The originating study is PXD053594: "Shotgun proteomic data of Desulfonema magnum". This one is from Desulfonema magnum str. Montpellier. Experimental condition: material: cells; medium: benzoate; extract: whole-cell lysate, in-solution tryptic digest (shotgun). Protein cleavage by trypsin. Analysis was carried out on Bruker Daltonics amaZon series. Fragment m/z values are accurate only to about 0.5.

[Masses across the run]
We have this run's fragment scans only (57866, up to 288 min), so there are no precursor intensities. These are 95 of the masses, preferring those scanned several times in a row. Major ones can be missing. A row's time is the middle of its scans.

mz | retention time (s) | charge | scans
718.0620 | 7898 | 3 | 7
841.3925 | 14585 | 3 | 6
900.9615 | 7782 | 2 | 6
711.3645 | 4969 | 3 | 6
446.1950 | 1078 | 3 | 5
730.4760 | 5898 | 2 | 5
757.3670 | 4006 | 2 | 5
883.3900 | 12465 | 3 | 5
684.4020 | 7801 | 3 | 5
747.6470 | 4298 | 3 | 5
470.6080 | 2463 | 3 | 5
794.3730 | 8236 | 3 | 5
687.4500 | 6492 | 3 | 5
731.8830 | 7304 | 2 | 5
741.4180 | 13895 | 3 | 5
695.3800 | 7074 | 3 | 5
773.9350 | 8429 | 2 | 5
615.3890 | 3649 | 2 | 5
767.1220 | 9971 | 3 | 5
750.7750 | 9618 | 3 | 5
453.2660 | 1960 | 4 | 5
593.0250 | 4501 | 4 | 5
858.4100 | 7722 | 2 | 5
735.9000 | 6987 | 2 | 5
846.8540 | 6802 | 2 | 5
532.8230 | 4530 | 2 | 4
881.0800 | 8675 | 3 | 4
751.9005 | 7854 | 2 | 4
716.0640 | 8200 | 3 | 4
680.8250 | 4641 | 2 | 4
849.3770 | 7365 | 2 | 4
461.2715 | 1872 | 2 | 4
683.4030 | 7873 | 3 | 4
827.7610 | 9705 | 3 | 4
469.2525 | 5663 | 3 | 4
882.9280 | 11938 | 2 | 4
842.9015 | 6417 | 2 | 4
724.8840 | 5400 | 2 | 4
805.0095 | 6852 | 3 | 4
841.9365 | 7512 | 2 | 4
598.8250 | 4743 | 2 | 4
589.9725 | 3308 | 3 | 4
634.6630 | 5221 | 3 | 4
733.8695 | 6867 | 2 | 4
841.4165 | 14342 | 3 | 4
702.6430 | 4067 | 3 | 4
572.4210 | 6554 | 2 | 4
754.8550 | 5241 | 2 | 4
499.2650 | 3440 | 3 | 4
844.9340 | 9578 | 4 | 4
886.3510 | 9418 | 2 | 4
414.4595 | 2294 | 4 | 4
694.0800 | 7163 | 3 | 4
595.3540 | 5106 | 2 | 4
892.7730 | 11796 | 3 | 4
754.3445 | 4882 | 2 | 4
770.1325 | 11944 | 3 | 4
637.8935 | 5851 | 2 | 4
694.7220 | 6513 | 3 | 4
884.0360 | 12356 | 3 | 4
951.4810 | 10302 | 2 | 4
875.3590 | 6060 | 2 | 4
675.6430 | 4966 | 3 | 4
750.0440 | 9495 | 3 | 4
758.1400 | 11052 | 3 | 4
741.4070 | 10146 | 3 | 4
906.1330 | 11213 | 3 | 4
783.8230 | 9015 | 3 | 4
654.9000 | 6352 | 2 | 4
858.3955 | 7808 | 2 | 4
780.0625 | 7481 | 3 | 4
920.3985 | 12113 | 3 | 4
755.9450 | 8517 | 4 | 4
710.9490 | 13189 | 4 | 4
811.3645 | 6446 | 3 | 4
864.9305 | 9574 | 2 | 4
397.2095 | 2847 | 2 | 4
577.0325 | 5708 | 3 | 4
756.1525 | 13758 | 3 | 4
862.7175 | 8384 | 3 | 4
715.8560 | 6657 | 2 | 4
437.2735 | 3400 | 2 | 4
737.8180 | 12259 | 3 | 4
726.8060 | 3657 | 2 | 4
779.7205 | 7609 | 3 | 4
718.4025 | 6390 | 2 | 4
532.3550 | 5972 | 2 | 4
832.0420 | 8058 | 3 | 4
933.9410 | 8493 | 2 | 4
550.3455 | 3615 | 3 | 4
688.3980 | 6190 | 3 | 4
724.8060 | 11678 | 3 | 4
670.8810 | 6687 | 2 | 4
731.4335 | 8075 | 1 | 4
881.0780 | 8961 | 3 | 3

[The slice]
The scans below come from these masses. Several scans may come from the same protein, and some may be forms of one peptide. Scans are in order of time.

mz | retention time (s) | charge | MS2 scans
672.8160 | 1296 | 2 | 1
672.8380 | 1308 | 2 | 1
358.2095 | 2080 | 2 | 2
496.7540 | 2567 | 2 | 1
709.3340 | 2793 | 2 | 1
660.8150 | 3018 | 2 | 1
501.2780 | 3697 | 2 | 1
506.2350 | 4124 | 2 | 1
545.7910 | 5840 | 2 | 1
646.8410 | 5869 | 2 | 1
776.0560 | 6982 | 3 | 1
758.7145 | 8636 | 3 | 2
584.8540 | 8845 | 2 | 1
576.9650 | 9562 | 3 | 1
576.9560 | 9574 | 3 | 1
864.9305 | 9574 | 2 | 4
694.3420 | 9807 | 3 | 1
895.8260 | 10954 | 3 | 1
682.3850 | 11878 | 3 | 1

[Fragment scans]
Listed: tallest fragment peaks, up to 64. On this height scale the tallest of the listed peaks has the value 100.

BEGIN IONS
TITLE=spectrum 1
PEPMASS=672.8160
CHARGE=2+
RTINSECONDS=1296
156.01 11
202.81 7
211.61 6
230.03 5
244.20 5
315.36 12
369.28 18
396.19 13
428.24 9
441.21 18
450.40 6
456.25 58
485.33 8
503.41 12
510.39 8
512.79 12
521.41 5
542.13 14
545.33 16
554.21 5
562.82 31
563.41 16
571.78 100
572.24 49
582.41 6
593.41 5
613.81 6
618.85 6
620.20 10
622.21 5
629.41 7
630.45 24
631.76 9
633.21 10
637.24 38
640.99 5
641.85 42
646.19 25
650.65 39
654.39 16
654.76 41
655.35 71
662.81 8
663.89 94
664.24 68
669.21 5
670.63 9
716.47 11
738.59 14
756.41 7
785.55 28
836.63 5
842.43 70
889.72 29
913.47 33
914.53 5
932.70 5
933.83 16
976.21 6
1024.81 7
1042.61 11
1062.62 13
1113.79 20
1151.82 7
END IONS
Explained peaks: 369.28: y3+ | 456.25: y4+ | 785.55: y7+ | 842.43: y8+ | 913.47: y9+ | 521.41: y10++ | 571.78: y11++ | 503.41: b5+ | 554.21: y5-NH3+ | 654.39: y6-H2O+ | 485.33: b5-H2O+ | 756.41: b8-H2O+ | 655.35: y6-NH3+ or b7-H2O+ | 663.89: prec-H2O++ | 914.53: y9+ 13C
Best hit: TTTQAGITDSHGR
Conf.: 99%
Protein: Metal-binding motif-containing protein (dnm_045570, A0A975GP06)

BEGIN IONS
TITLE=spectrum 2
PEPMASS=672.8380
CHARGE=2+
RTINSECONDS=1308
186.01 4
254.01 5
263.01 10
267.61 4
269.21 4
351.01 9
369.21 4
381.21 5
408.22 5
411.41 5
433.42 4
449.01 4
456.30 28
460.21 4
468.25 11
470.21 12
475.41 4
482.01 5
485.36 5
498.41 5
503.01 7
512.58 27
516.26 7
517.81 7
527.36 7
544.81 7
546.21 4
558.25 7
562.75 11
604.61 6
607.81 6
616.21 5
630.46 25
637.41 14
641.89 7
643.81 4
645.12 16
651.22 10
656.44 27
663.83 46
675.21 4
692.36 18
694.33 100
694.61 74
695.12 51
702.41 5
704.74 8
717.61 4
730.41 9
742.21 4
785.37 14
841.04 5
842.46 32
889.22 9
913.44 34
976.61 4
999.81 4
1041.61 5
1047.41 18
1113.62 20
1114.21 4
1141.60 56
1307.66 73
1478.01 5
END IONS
Same precursor as scan 1 and at about the same time. The peaks in common include that scan's y3+, y4+, y7+, y8+ and y9+.
Explained peaks: 369.21: y3+ | 456.30: y4+ | 785.37: y7+ | 842.46: y8+ | 913.44: y9+ | 1041.61: y10+ | 976.61: b10+ | 1113.62: b11+ | 562.75: y11-H2O++ | 485.36: b5-H2O+ | 656.44: b7-NH3+ | 475.41: a5+ | 663.83: prec-H2O++
Best hit: TTTQAGITDSHGR
Conf.: 99%
Protein: Metal-binding motif-containing protein (dnm_045570, A0A975GP06)

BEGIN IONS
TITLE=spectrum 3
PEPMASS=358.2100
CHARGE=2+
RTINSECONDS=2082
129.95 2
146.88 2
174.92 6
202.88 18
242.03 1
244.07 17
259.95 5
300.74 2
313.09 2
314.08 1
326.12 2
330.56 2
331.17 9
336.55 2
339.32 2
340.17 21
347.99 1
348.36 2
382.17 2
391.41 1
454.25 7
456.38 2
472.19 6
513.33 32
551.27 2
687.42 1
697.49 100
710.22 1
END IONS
Explained peaks: 244.07: y2+ | 513.33: y5+ | 202.88: b2+ | 259.95: b3+ | 472.19: b5+ | 340.17: y3-NH3+ | 454.25: b5-H2O+ | 551.27: b6-H2O+ | 174.92: a2+ | 331.17: a4+
Best hit: DSGVLPK
Conf.: 98%
Protein: ATP synthase subunit beta (atpD, A0A975BXK7)

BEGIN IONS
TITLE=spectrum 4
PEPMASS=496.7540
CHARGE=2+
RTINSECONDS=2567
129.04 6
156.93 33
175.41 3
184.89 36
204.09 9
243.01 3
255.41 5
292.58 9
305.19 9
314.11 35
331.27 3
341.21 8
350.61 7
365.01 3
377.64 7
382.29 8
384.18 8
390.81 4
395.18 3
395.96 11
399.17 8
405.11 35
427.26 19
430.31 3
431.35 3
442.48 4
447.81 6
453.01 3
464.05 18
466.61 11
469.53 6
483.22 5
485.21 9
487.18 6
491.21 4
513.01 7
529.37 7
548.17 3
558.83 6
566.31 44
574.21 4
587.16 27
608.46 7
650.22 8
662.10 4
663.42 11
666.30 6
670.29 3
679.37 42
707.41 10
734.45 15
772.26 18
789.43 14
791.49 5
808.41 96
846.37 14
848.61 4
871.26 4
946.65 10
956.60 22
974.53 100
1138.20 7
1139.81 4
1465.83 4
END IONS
Explained peaks: 204.09: y2+ | 305.19: y3+ | 566.31: y5+ | 679.37: y6+ | 808.41: y7+ | 405.11: y7++ | 314.11: b3+ | 427.26: b4+ | 587.16: b5+ | 789.43: b7+ | 846.37: b8+ | 129.04: y1-H2O+ | 548.17: y5-H2O+ | 331.27: y6-H2O++ | 791.49: y7-NH3+ | 395.96: y7-H2O++ | 670.29: b6-H2O+ | 399.17: a4+
Best hit: AIEIC(+57.02)TTGK
Conf.: 99%
Protein: Enoyl-CoA hydratase/isomerase (dnm_055580, A0A975GQ43)

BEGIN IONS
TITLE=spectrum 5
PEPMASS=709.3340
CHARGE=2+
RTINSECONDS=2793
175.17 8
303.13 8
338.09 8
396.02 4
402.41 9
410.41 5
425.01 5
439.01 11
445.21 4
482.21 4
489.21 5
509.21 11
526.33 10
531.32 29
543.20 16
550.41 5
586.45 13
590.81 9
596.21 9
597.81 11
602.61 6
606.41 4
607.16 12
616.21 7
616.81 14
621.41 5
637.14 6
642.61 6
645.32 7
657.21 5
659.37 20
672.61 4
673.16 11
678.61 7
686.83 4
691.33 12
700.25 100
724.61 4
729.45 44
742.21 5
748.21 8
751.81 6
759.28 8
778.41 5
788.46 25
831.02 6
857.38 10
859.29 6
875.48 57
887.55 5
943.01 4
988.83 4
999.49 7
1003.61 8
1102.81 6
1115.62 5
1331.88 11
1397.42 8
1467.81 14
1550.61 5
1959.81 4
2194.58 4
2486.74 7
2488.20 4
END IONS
Explained peaks: 175.17: y1+ | 303.13: y2+ | 402.41: y3+ | 531.32: y4+ | 659.37: y5+ | 788.46: y6+ | 875.48: y7+ | 616.21: y10++ | 543.20: b5+ | 759.28: b7+ | 887.55: b8+ | 1115.62: b10+ | 857.38: y7-H2O+ | 526.33: b5-NH3+ | 742.21: b7-NH3+ | 999.49: b9-NH3+ | 700.25: prec-H2O++
Best hit: VSENLSEQEVQR
Conf.: 99%
Protein: von Willebrand factor A-like domain-containing protein (dnm_082770, A0A975GSL8)

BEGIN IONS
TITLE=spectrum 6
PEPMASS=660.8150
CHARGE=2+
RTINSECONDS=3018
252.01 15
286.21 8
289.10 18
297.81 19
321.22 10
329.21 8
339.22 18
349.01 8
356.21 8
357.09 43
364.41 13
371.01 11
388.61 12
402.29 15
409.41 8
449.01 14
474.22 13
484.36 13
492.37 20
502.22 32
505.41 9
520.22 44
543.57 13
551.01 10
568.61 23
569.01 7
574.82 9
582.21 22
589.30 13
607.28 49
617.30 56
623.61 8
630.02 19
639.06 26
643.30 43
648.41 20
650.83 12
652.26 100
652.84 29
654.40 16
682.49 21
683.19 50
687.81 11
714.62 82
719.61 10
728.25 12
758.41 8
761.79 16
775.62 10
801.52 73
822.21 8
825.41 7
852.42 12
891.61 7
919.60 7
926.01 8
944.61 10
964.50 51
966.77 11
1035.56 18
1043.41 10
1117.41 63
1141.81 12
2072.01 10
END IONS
Explained peaks: 289.10: y2+ | 402.29: y3+ | 617.30: y5+ | 714.62: y6+ | 801.52: y7+ | 964.50: y8+ | 1035.56: y9+ | 569.01: y10++ | 286.21: b3+ | 357.09: b4+ | 520.22: b5+ | 607.28: b6+ | 919.60: b9+ | 339.22: b4-H2O+ | 502.22: b5-H2O+ | 589.30: b6-H2O+ | 329.21: a4+ | 492.37: a5+ | 891.61: a9+ | 652.26: prec-H2O++
Best hit: SPTAYSPNTLNR
Conf.: 99%
Protein: OmpA-like domain-containing protein (dnm_005380, A0A975BFM0)

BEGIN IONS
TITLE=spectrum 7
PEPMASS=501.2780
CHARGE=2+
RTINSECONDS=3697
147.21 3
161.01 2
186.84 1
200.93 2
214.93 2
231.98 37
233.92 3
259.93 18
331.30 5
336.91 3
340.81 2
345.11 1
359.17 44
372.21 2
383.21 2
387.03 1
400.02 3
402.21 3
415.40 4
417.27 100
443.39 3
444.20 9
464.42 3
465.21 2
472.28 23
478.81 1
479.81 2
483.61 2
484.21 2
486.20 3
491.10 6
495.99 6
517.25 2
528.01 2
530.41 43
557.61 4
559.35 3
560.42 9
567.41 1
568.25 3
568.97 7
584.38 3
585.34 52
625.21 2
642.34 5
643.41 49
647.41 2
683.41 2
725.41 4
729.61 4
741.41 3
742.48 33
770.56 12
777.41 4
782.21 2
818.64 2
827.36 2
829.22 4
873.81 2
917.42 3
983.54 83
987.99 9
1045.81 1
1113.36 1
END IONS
Explained peaks: 417.27: y4+ | 530.41: y5+ | 643.41: y6+ | 742.48: y7+ | 259.93: b2+ | 359.17: b3+ | 472.28: b4+ | 585.34: b5+ | 642.34: b6+ | 770.56: b7+ | 725.41: y7-NH3+ | 331.30: a3+ | 444.20: a4+ | 231.98: y2+ or a2+
Best hit: C(+57.02)VVILGQGR
Conf.: 99%
Protein: Enoyl-CoA hydratase/isomerase (dnm_055580, A0A975GQ43)

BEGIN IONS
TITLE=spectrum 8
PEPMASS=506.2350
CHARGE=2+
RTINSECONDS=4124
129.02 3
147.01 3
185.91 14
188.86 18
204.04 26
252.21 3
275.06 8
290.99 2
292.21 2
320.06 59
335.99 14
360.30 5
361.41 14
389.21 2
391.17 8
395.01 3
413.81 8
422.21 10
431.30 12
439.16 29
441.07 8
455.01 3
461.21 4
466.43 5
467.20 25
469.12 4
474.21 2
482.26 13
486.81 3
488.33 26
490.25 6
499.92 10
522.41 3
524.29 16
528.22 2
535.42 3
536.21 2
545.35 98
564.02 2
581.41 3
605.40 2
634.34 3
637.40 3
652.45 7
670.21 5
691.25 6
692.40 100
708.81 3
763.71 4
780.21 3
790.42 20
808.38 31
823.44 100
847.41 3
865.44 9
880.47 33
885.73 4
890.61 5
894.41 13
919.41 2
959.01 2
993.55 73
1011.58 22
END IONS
Explained peaks: 147.01: y1+ | 204.04: y2+ | 360.30: y4+ | 431.30: y5+ | 488.33: y6+ | 545.35: y7+ | 692.40: y8+ | 823.44: y9+ | 880.47: y10+ | 441.07: y10++ | 320.06: b3+ | 467.20: b4+ | 524.29: b5+ | 808.38: b9+ | 865.44: b10+ | 528.22: y7-NH3+ | 634.34: b7-H2O+ | 691.25: b8-H2O+ | 790.42: b9-H2O+ | 847.41: b10-H2O+ | 439.16: a4+
Best hit: MGMFGGAGVGK
Conf.: 99%
Protein: ATP synthase subunit beta (atpD, A0A975BXK7)

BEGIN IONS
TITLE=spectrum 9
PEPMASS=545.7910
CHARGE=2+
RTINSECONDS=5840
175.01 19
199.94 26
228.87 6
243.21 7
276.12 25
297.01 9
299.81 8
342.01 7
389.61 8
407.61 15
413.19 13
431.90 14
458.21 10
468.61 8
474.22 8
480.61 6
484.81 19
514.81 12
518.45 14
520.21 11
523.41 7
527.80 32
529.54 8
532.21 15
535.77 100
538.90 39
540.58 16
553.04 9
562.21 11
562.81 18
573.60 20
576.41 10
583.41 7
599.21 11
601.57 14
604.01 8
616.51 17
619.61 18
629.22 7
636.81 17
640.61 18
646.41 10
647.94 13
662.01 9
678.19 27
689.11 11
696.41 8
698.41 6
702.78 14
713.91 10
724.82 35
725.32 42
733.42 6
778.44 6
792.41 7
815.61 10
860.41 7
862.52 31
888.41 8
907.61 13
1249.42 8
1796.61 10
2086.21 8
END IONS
Explained peaks: 175.01: y1+ | 276.12: y2+ | 389.61: y3+ | 518.45: y4+ | 678.19: y5+ | 862.52: y7+ | 431.90: y7++ | 413.19: b4+ | 815.61: b7+
Best hit: DIALC(+57.02)ELTR
Conf.: 99%
Protein: Dihydroorotase (pyrC, A0A975GQ37)

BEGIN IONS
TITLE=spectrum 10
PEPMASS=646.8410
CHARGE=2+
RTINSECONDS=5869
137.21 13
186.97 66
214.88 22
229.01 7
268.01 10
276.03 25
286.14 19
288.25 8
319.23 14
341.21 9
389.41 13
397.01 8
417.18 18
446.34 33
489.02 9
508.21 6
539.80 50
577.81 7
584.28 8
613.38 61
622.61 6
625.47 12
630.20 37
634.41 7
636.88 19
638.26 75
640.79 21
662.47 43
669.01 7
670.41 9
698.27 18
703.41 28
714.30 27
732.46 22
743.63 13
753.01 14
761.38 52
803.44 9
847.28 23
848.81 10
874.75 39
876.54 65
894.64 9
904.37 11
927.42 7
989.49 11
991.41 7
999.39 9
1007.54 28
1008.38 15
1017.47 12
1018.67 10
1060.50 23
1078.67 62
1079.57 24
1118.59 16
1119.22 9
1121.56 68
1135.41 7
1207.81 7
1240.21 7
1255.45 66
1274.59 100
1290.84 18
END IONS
Explained peaks: 276.03: y2+ | 389.41: y3+ | 446.34: y4+ | 662.47: y6+ | 761.38: y7+ | 876.54: y8+ | 1007.54: y9+ | 1078.67: y10+ | 539.80: y10++ | 286.14: b3+ | 417.18: b4+ | 732.46: b7+ | 847.28: b8+ | 904.37: b9+ | 1017.47: b10+ | 1118.59: b11+ | 1060.50: y10-H2O+ | 613.38: b6-H2O+ | 714.30: b7-H2O+ | 999.39: b10-H2O+ | 186.97: a2+ | 989.49: y9-H2O+ or a10+ | 638.26: prec-H2O++ | 1008.38: y9+ 13C | 1079.57: y10+ 13C
Best hit: TIAMDVTDGLTR
Conf.: 99%
Protein: ATP synthase subunit beta (atpD, A0A975BXK7)

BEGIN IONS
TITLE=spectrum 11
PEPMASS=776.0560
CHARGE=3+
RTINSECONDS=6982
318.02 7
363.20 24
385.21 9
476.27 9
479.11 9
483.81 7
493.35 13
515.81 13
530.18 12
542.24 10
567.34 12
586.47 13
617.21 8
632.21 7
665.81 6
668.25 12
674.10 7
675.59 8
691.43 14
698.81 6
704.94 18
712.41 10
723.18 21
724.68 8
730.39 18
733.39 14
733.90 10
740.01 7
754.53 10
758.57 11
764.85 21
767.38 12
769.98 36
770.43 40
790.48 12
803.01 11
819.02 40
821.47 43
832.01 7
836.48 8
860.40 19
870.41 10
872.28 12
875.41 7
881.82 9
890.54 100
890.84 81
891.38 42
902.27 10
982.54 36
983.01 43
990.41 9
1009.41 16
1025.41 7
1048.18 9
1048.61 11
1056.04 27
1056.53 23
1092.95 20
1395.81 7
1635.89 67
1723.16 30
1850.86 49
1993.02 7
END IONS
Explained peaks: 723.18: y6+ | 860.40: y7+ | 515.81: y9++ | 733.39: y13++ | 1635.89: y15+ | 890.54: y17++ | 1850.86: y18+ | 982.54: y19++ | 1056.04: y20++ | 363.20: b3+ | 476.27: b4+ | 691.43: b7+ | 1048.18: b20++ | 530.18: b5-NH3+ | 586.47: b6-H2O+ | 730.39: b8-H2O+ | 675.59: b14-H2O++ | 770.43: prec-H2O+++
Best hit: TNFLAGSGINSSFAVHQDFTGR
Conf.: 99%
Protein: Ketol-acid reductoisomerase (ilvC, A0A975GLE7)

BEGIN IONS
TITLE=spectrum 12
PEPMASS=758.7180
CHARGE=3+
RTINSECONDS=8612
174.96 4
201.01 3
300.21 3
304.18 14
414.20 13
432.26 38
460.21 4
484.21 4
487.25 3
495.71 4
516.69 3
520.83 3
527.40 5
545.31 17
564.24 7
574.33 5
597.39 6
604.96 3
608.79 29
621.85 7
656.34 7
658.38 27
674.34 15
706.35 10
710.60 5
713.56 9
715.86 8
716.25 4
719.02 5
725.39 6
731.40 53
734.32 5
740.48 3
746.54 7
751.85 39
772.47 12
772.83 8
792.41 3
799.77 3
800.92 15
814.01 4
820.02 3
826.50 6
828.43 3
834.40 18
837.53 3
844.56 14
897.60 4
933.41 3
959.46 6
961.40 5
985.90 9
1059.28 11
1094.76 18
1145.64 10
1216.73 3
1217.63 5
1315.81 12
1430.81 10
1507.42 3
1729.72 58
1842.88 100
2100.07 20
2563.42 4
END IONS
Explained peaks: 304.18: y2+ | 432.26: y3+ | 545.31: y4+ | 674.34: y5+ | 731.40: y6+ | 844.56: y7+ | 959.46: y8+ | 621.85: y11++ | 706.35: b7+ | 834.40: b8+ | 516.69: b10++ | 1145.64: b11+ | 1216.73: b12+ | 608.79: b12++ | 1315.81: b13+ | 658.38: b13++ | 1430.81: b14+ | 715.86: b14++ | 772.47: b15++ | 800.92: b16++ | 1729.72: b17+ | 1842.88: b18+ | 985.90: b19++ | 2100.07: b20+ | 414.20: y3-H2O+ | 527.40: y4-H2O+ | 656.34: y5-H2O+ | 826.50: y7-H2O+ | 564.24: b11-H2O++ | 201.01: a2+
Best hit: MPSAVGYQPTLAVDLGELQER
Conf.: 98%
Protein: ATP synthase subunit beta (atpD, A0A975BXK7)

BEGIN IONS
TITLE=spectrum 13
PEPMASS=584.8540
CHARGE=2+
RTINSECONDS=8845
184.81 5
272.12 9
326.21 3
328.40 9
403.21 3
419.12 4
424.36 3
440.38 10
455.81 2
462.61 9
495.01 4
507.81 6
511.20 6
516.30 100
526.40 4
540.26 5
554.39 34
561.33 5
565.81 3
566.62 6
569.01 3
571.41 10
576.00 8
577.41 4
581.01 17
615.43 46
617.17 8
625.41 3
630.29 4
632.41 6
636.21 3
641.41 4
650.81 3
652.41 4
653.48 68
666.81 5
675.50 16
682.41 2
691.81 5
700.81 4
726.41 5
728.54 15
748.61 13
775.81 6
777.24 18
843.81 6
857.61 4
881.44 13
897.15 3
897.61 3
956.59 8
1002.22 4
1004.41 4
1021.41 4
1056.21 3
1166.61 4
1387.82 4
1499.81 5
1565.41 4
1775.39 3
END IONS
Explained peaks: 272.12: y2+ | 516.30: y4+ | 615.43: y5+ | 728.54: y6+ | 956.59: y8+ | 328.40: b3+ | 554.39: b5+ | 653.48: b6+ | 897.61: b8+ | 625.41: a6+ | 576.00: prec-H2O++
Best hit: VIDLLVPFPR
Conf.: 99%
Protein: ATP synthase subunit beta (atpD, A0A975BXK7)

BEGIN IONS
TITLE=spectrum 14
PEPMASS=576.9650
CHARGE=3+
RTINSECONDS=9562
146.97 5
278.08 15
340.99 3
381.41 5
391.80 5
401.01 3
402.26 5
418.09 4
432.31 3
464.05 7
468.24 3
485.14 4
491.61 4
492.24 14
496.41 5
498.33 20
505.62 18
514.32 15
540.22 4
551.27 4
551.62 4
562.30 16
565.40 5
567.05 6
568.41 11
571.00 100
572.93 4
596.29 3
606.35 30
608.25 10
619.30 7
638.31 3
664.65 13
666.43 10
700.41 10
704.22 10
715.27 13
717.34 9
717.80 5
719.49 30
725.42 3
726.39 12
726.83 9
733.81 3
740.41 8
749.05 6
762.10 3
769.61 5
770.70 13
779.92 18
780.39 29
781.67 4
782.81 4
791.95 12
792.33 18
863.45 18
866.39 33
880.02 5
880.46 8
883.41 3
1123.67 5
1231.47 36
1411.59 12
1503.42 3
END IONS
Explained peaks: 146.97: y1+ | 278.08: y2+ | 492.24: y4+ | 606.35: y5+ | 719.49: y6+ | 866.39: y7+ | 572.93: y9++ | 1231.47: y10+ | 715.27: y12++ | 780.39: y13++ | 498.33: b5+ | 700.41: b7+ | 863.45: b8+ | 432.31: b8++ | 505.62: b9++ | 1123.67: b10+ | 562.30: b10++ | 619.30: b11++ | 726.39: b13++ | 792.33: b14++ | 717.34: b13-H2O++ | 782.81: b14-H2O++ | 571.00: prec-H2O+++
Best hit: AVEVVSDYFLNTLMK
Conf.: 99%
Protein: Enoyl-CoA hydratase/isomerase (dnm_055580, A0A975GQ43)

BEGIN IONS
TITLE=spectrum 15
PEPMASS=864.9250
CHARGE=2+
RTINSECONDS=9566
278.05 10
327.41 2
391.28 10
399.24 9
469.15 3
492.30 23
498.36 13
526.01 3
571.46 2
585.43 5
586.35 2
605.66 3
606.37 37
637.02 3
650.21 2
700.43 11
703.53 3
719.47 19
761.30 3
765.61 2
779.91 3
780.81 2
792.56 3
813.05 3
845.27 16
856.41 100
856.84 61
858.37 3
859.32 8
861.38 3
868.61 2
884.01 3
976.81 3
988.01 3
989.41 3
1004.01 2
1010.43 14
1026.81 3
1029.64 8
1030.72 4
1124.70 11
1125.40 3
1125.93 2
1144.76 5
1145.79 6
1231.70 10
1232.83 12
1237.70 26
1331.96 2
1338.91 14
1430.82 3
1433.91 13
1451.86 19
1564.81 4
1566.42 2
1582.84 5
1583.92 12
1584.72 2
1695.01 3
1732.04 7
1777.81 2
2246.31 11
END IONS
The same neutral mass as scan 14, at another charge and at about the same time. Shared peaks include scan 14's b5+, b7+, y2+, y4+, y5+, y6+, y10+ and y13++.
Explained peaks: 278.05: y2+ | 391.28: y3+ | 492.30: y4+ | 606.37: y5+ | 719.47: y6+ | 1029.64: y8+ | 1144.76: y9+ | 1231.70: y10+ | 779.91: y13++ | 399.24: b4+ | 498.36: b5+ | 585.43: b6+ | 700.43: b7+ | 1010.43: b9+ | 1237.70: b11+ | 1338.91: b12+ | 1451.86: b13+ | 1582.84: b14+ | 1433.91: b13-H2O+ | 1564.81: b14-H2O+ | 856.41: prec-H2O++ | 856.84: prec-NH3++ | 586.35: b6+ 13C | 1030.72: y8+ 13C
Best hit: AVEVVSDYFLNTLMK
Conf.: 99%
Protein: Enoyl-CoA hydratase/isomerase (dnm_055580, A0A975GQ43)

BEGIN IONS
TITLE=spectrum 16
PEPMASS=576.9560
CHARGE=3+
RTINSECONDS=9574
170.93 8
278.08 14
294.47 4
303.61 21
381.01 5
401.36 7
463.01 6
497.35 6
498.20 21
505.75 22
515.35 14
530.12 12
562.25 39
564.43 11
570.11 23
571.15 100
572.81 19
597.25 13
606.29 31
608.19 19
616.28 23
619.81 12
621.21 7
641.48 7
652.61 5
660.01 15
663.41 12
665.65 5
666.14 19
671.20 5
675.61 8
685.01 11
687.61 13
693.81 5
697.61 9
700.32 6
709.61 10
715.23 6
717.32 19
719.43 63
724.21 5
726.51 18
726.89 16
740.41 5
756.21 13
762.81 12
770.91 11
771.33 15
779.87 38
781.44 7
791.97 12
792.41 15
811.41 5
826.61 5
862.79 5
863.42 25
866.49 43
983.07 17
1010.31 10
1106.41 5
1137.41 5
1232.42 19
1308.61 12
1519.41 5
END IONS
The same neutral mass as scan 15, in a different charge state and at about the same time. Shared peaks include scan 15's b5+, b7+, y2+, y5+, y6+ and y13++.
Explained peaks: 278.08: y2+ | 606.29: y5+ | 303.61: y5++ | 719.43: y6+ | 866.49: y7+ | 515.35: y8++ | 572.81: y9++ | 616.28: y10++ | 666.14: y11++ | 715.23: y12++ | 779.87: y13++ | 498.20: b5+ | 700.32: b7+ | 863.42: b8+ | 505.75: b9++ | 562.25: b10++ | 726.51: b13++ | 791.97: b14++ | 770.91: y13-H2O++ | 717.32: b13-H2O++ | 571.15: prec-H2O+++
Best hit: AVEVVSDYFLNTLMK
Conf.: 99%
Protein: Enoyl-CoA hydratase/isomerase (dnm_055580, A0A975GQ43)

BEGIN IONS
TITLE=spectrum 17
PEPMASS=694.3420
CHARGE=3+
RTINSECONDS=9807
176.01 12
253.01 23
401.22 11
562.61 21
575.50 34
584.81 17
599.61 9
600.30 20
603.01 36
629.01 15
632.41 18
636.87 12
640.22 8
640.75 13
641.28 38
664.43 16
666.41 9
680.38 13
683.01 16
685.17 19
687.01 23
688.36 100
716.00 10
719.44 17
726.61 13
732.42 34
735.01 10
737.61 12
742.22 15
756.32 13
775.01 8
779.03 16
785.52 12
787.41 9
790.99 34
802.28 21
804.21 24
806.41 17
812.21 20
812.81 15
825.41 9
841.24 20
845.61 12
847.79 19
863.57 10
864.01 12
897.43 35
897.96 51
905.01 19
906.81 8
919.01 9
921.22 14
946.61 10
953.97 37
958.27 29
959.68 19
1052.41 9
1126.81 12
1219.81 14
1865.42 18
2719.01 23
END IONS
Explained peaks: 664.43: y5+ | 863.57: y7+ | 562.61: y9++ | 640.75: y11++ | 732.42: y13++ | 812.21: y14++ | 841.24: y15++ | 906.81: y16++ | 401.22: b4+ | 802.28: b8+ | 958.27: b10+ | 790.99: b15++ | 847.79: b16++ | 897.43: b17++ | 953.97: b18++ | 603.01: y10-H2O++ | 600.30: b6-H2O+ | 688.36: prec-H2O+++
Best hit: GVLMGC(+57.02)LAGVMEAQYNVLR
Conf.: 90%
Protein: Ketol-acid reductoisomerase (ilvC, A0A975GLE7)

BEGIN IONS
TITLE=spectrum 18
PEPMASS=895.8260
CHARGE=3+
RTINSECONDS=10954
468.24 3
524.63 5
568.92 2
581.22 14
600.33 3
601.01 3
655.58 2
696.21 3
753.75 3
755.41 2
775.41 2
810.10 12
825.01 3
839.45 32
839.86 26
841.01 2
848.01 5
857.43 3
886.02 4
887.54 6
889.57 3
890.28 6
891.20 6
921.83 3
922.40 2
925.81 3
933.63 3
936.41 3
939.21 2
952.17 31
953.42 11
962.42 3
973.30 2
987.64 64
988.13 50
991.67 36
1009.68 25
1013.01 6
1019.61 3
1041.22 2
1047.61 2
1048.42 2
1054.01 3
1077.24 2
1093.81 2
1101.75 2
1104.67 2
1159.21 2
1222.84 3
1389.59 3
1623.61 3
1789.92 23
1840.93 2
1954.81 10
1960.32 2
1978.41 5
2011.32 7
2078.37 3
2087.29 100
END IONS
Explained peaks: 933.63: y8+ | 1789.92: y16+ | 952.17: y17++ | 987.64: y18++ | 2087.29: y19+ | 1009.68: b9+ | 468.24: b4-H2O+ | 581.22: b5-H2O+ | 991.67: b9-H2O+
Best hit: ELQDIIAILGIEELSDEDKVTVSR
Conf.: 90%
Protein: ATP synthase subunit beta (atpD, A0A975BXK7)

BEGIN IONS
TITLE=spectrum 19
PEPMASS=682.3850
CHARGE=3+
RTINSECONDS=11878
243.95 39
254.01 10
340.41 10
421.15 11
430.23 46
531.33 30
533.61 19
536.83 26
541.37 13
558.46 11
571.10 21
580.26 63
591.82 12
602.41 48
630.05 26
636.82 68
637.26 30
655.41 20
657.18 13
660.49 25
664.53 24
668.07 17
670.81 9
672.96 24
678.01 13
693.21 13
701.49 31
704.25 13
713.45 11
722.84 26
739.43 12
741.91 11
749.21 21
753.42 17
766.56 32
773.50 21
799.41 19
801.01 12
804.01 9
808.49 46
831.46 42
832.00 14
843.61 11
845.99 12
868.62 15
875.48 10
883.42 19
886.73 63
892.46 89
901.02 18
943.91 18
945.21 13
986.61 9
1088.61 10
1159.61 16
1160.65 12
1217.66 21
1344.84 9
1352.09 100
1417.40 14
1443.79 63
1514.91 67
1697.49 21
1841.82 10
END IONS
Explained peaks: 430.23: y3+ | 531.33: y4+ | 602.41: y5+ | 701.49: y6+ | 536.83: y10++ | 636.82: y12++ | 943.91: y17++ | 660.49: b6+ | 773.50: b7+ | 1088.61: b10+ | 1344.84: b13+ | 672.96: b13++ | 1443.79: b14+ | 722.84: b14++ | 1514.91: b15+ | 808.49: b16++ | 713.45: b14-H2O++ | 749.21: b15-H2O++ | 799.41: b16-H2O++ | 892.46: b17-H2O++ | 580.26: y11++ or b11++ | 868.62: b8-H2O+ or y8-H2O+ | 886.73: b8+ or y8+ | 1159.61: y11+ or b11+
Best hit: GTLIQFLLSDAGQVATWPK
Conf.: 99%
Protein: Ketol-acid reductoisomerase (ilvC, A0A975GLE7)

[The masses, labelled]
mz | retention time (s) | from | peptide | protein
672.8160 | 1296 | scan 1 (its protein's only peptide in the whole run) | TTTQAGITDSHGR | Metal-binding motif-containing protein (A0A975GP06) (rests on one peptide)
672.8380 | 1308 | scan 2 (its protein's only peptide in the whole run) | TTTQAGITDSHGR | Metal-binding motif-containing protein (A0A975GP06) (rests on one peptide)
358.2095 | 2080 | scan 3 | DSGVLPK | atpD
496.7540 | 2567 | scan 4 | AIEIC(+57.02)TTGK | Enoyl-CoA hydratase/isomerase (A0A975GQ43)
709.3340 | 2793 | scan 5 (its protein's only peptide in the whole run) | VSENLSEQEVQR | von Willebrand factor A-like domain-containing protein (A0A975GSL8) (rests on one peptide)
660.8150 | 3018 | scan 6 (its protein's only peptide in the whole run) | SPTAYSPNTLNR | OmpA-like domain-containing protein (A0A975BFM0) (rests on one peptide)
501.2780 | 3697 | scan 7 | C(+57.02)VVILGQGR | Enoyl-CoA hydratase/isomerase (A0A975GQ43)
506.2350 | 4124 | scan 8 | MGMFGGAGVGK | atpD
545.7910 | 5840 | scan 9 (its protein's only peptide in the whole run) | DIALC(+57.02)ELTR | pyrC (rests on one peptide)
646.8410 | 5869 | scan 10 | TIAMDVTDGLTR | atpD
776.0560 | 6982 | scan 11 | TNFLAGSGINSSFAVHQDFTGR | ilvC
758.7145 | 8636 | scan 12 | MPSAVGYQPTLAVDLGELQER | atpD
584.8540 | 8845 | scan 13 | VIDLLVPFPR | atpD
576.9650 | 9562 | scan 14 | AVEVVSDYFLNTLMK | Enoyl-CoA hydratase/isomerase (A0A975GQ43)
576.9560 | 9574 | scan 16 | AVEVVSDYFLNTLMK | Enoyl-CoA hydratase/isomerase (A0A975GQ43)
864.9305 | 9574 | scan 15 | AVEVVSDYFLNTLMK | Enoyl-CoA hydratase/isomerase (A0A975GQ43)
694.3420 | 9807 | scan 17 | GVLMGC(+57.02)LAGVMEAQYNVLR | ilvC
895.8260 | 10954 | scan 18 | ELQDIIAILGIEELSDEDKVTVSR | atpD
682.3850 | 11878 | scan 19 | GTLIQFLLSDAGQVATWPK | ilvC

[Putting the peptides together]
- Scans 3, 8, 10, 12, 13 and 18: 6 peptides of ATP synthase subunit beta (atpD, A0A975BXK7). These scans cover residues 61-72, 140-149, 153-163, 203-209, 270-290 and 378-401 of its 471 residues.
- Scans 4, 7, 14, 15 and 16: 3 peptides of Enoyl-CoA hydratase/isomerase (dnm_055580, A0A975GQ43). These scans cover residues 51-59, 153-161 and 220-234 of its 256 residues.
- Scans 11, 17 and 19: 3 peptides of Ketol-acid reductoisomerase (ilvC, A0A975GLE7). These scans cover residues 91-109, 158-179 and 214-232 of its 348 residues.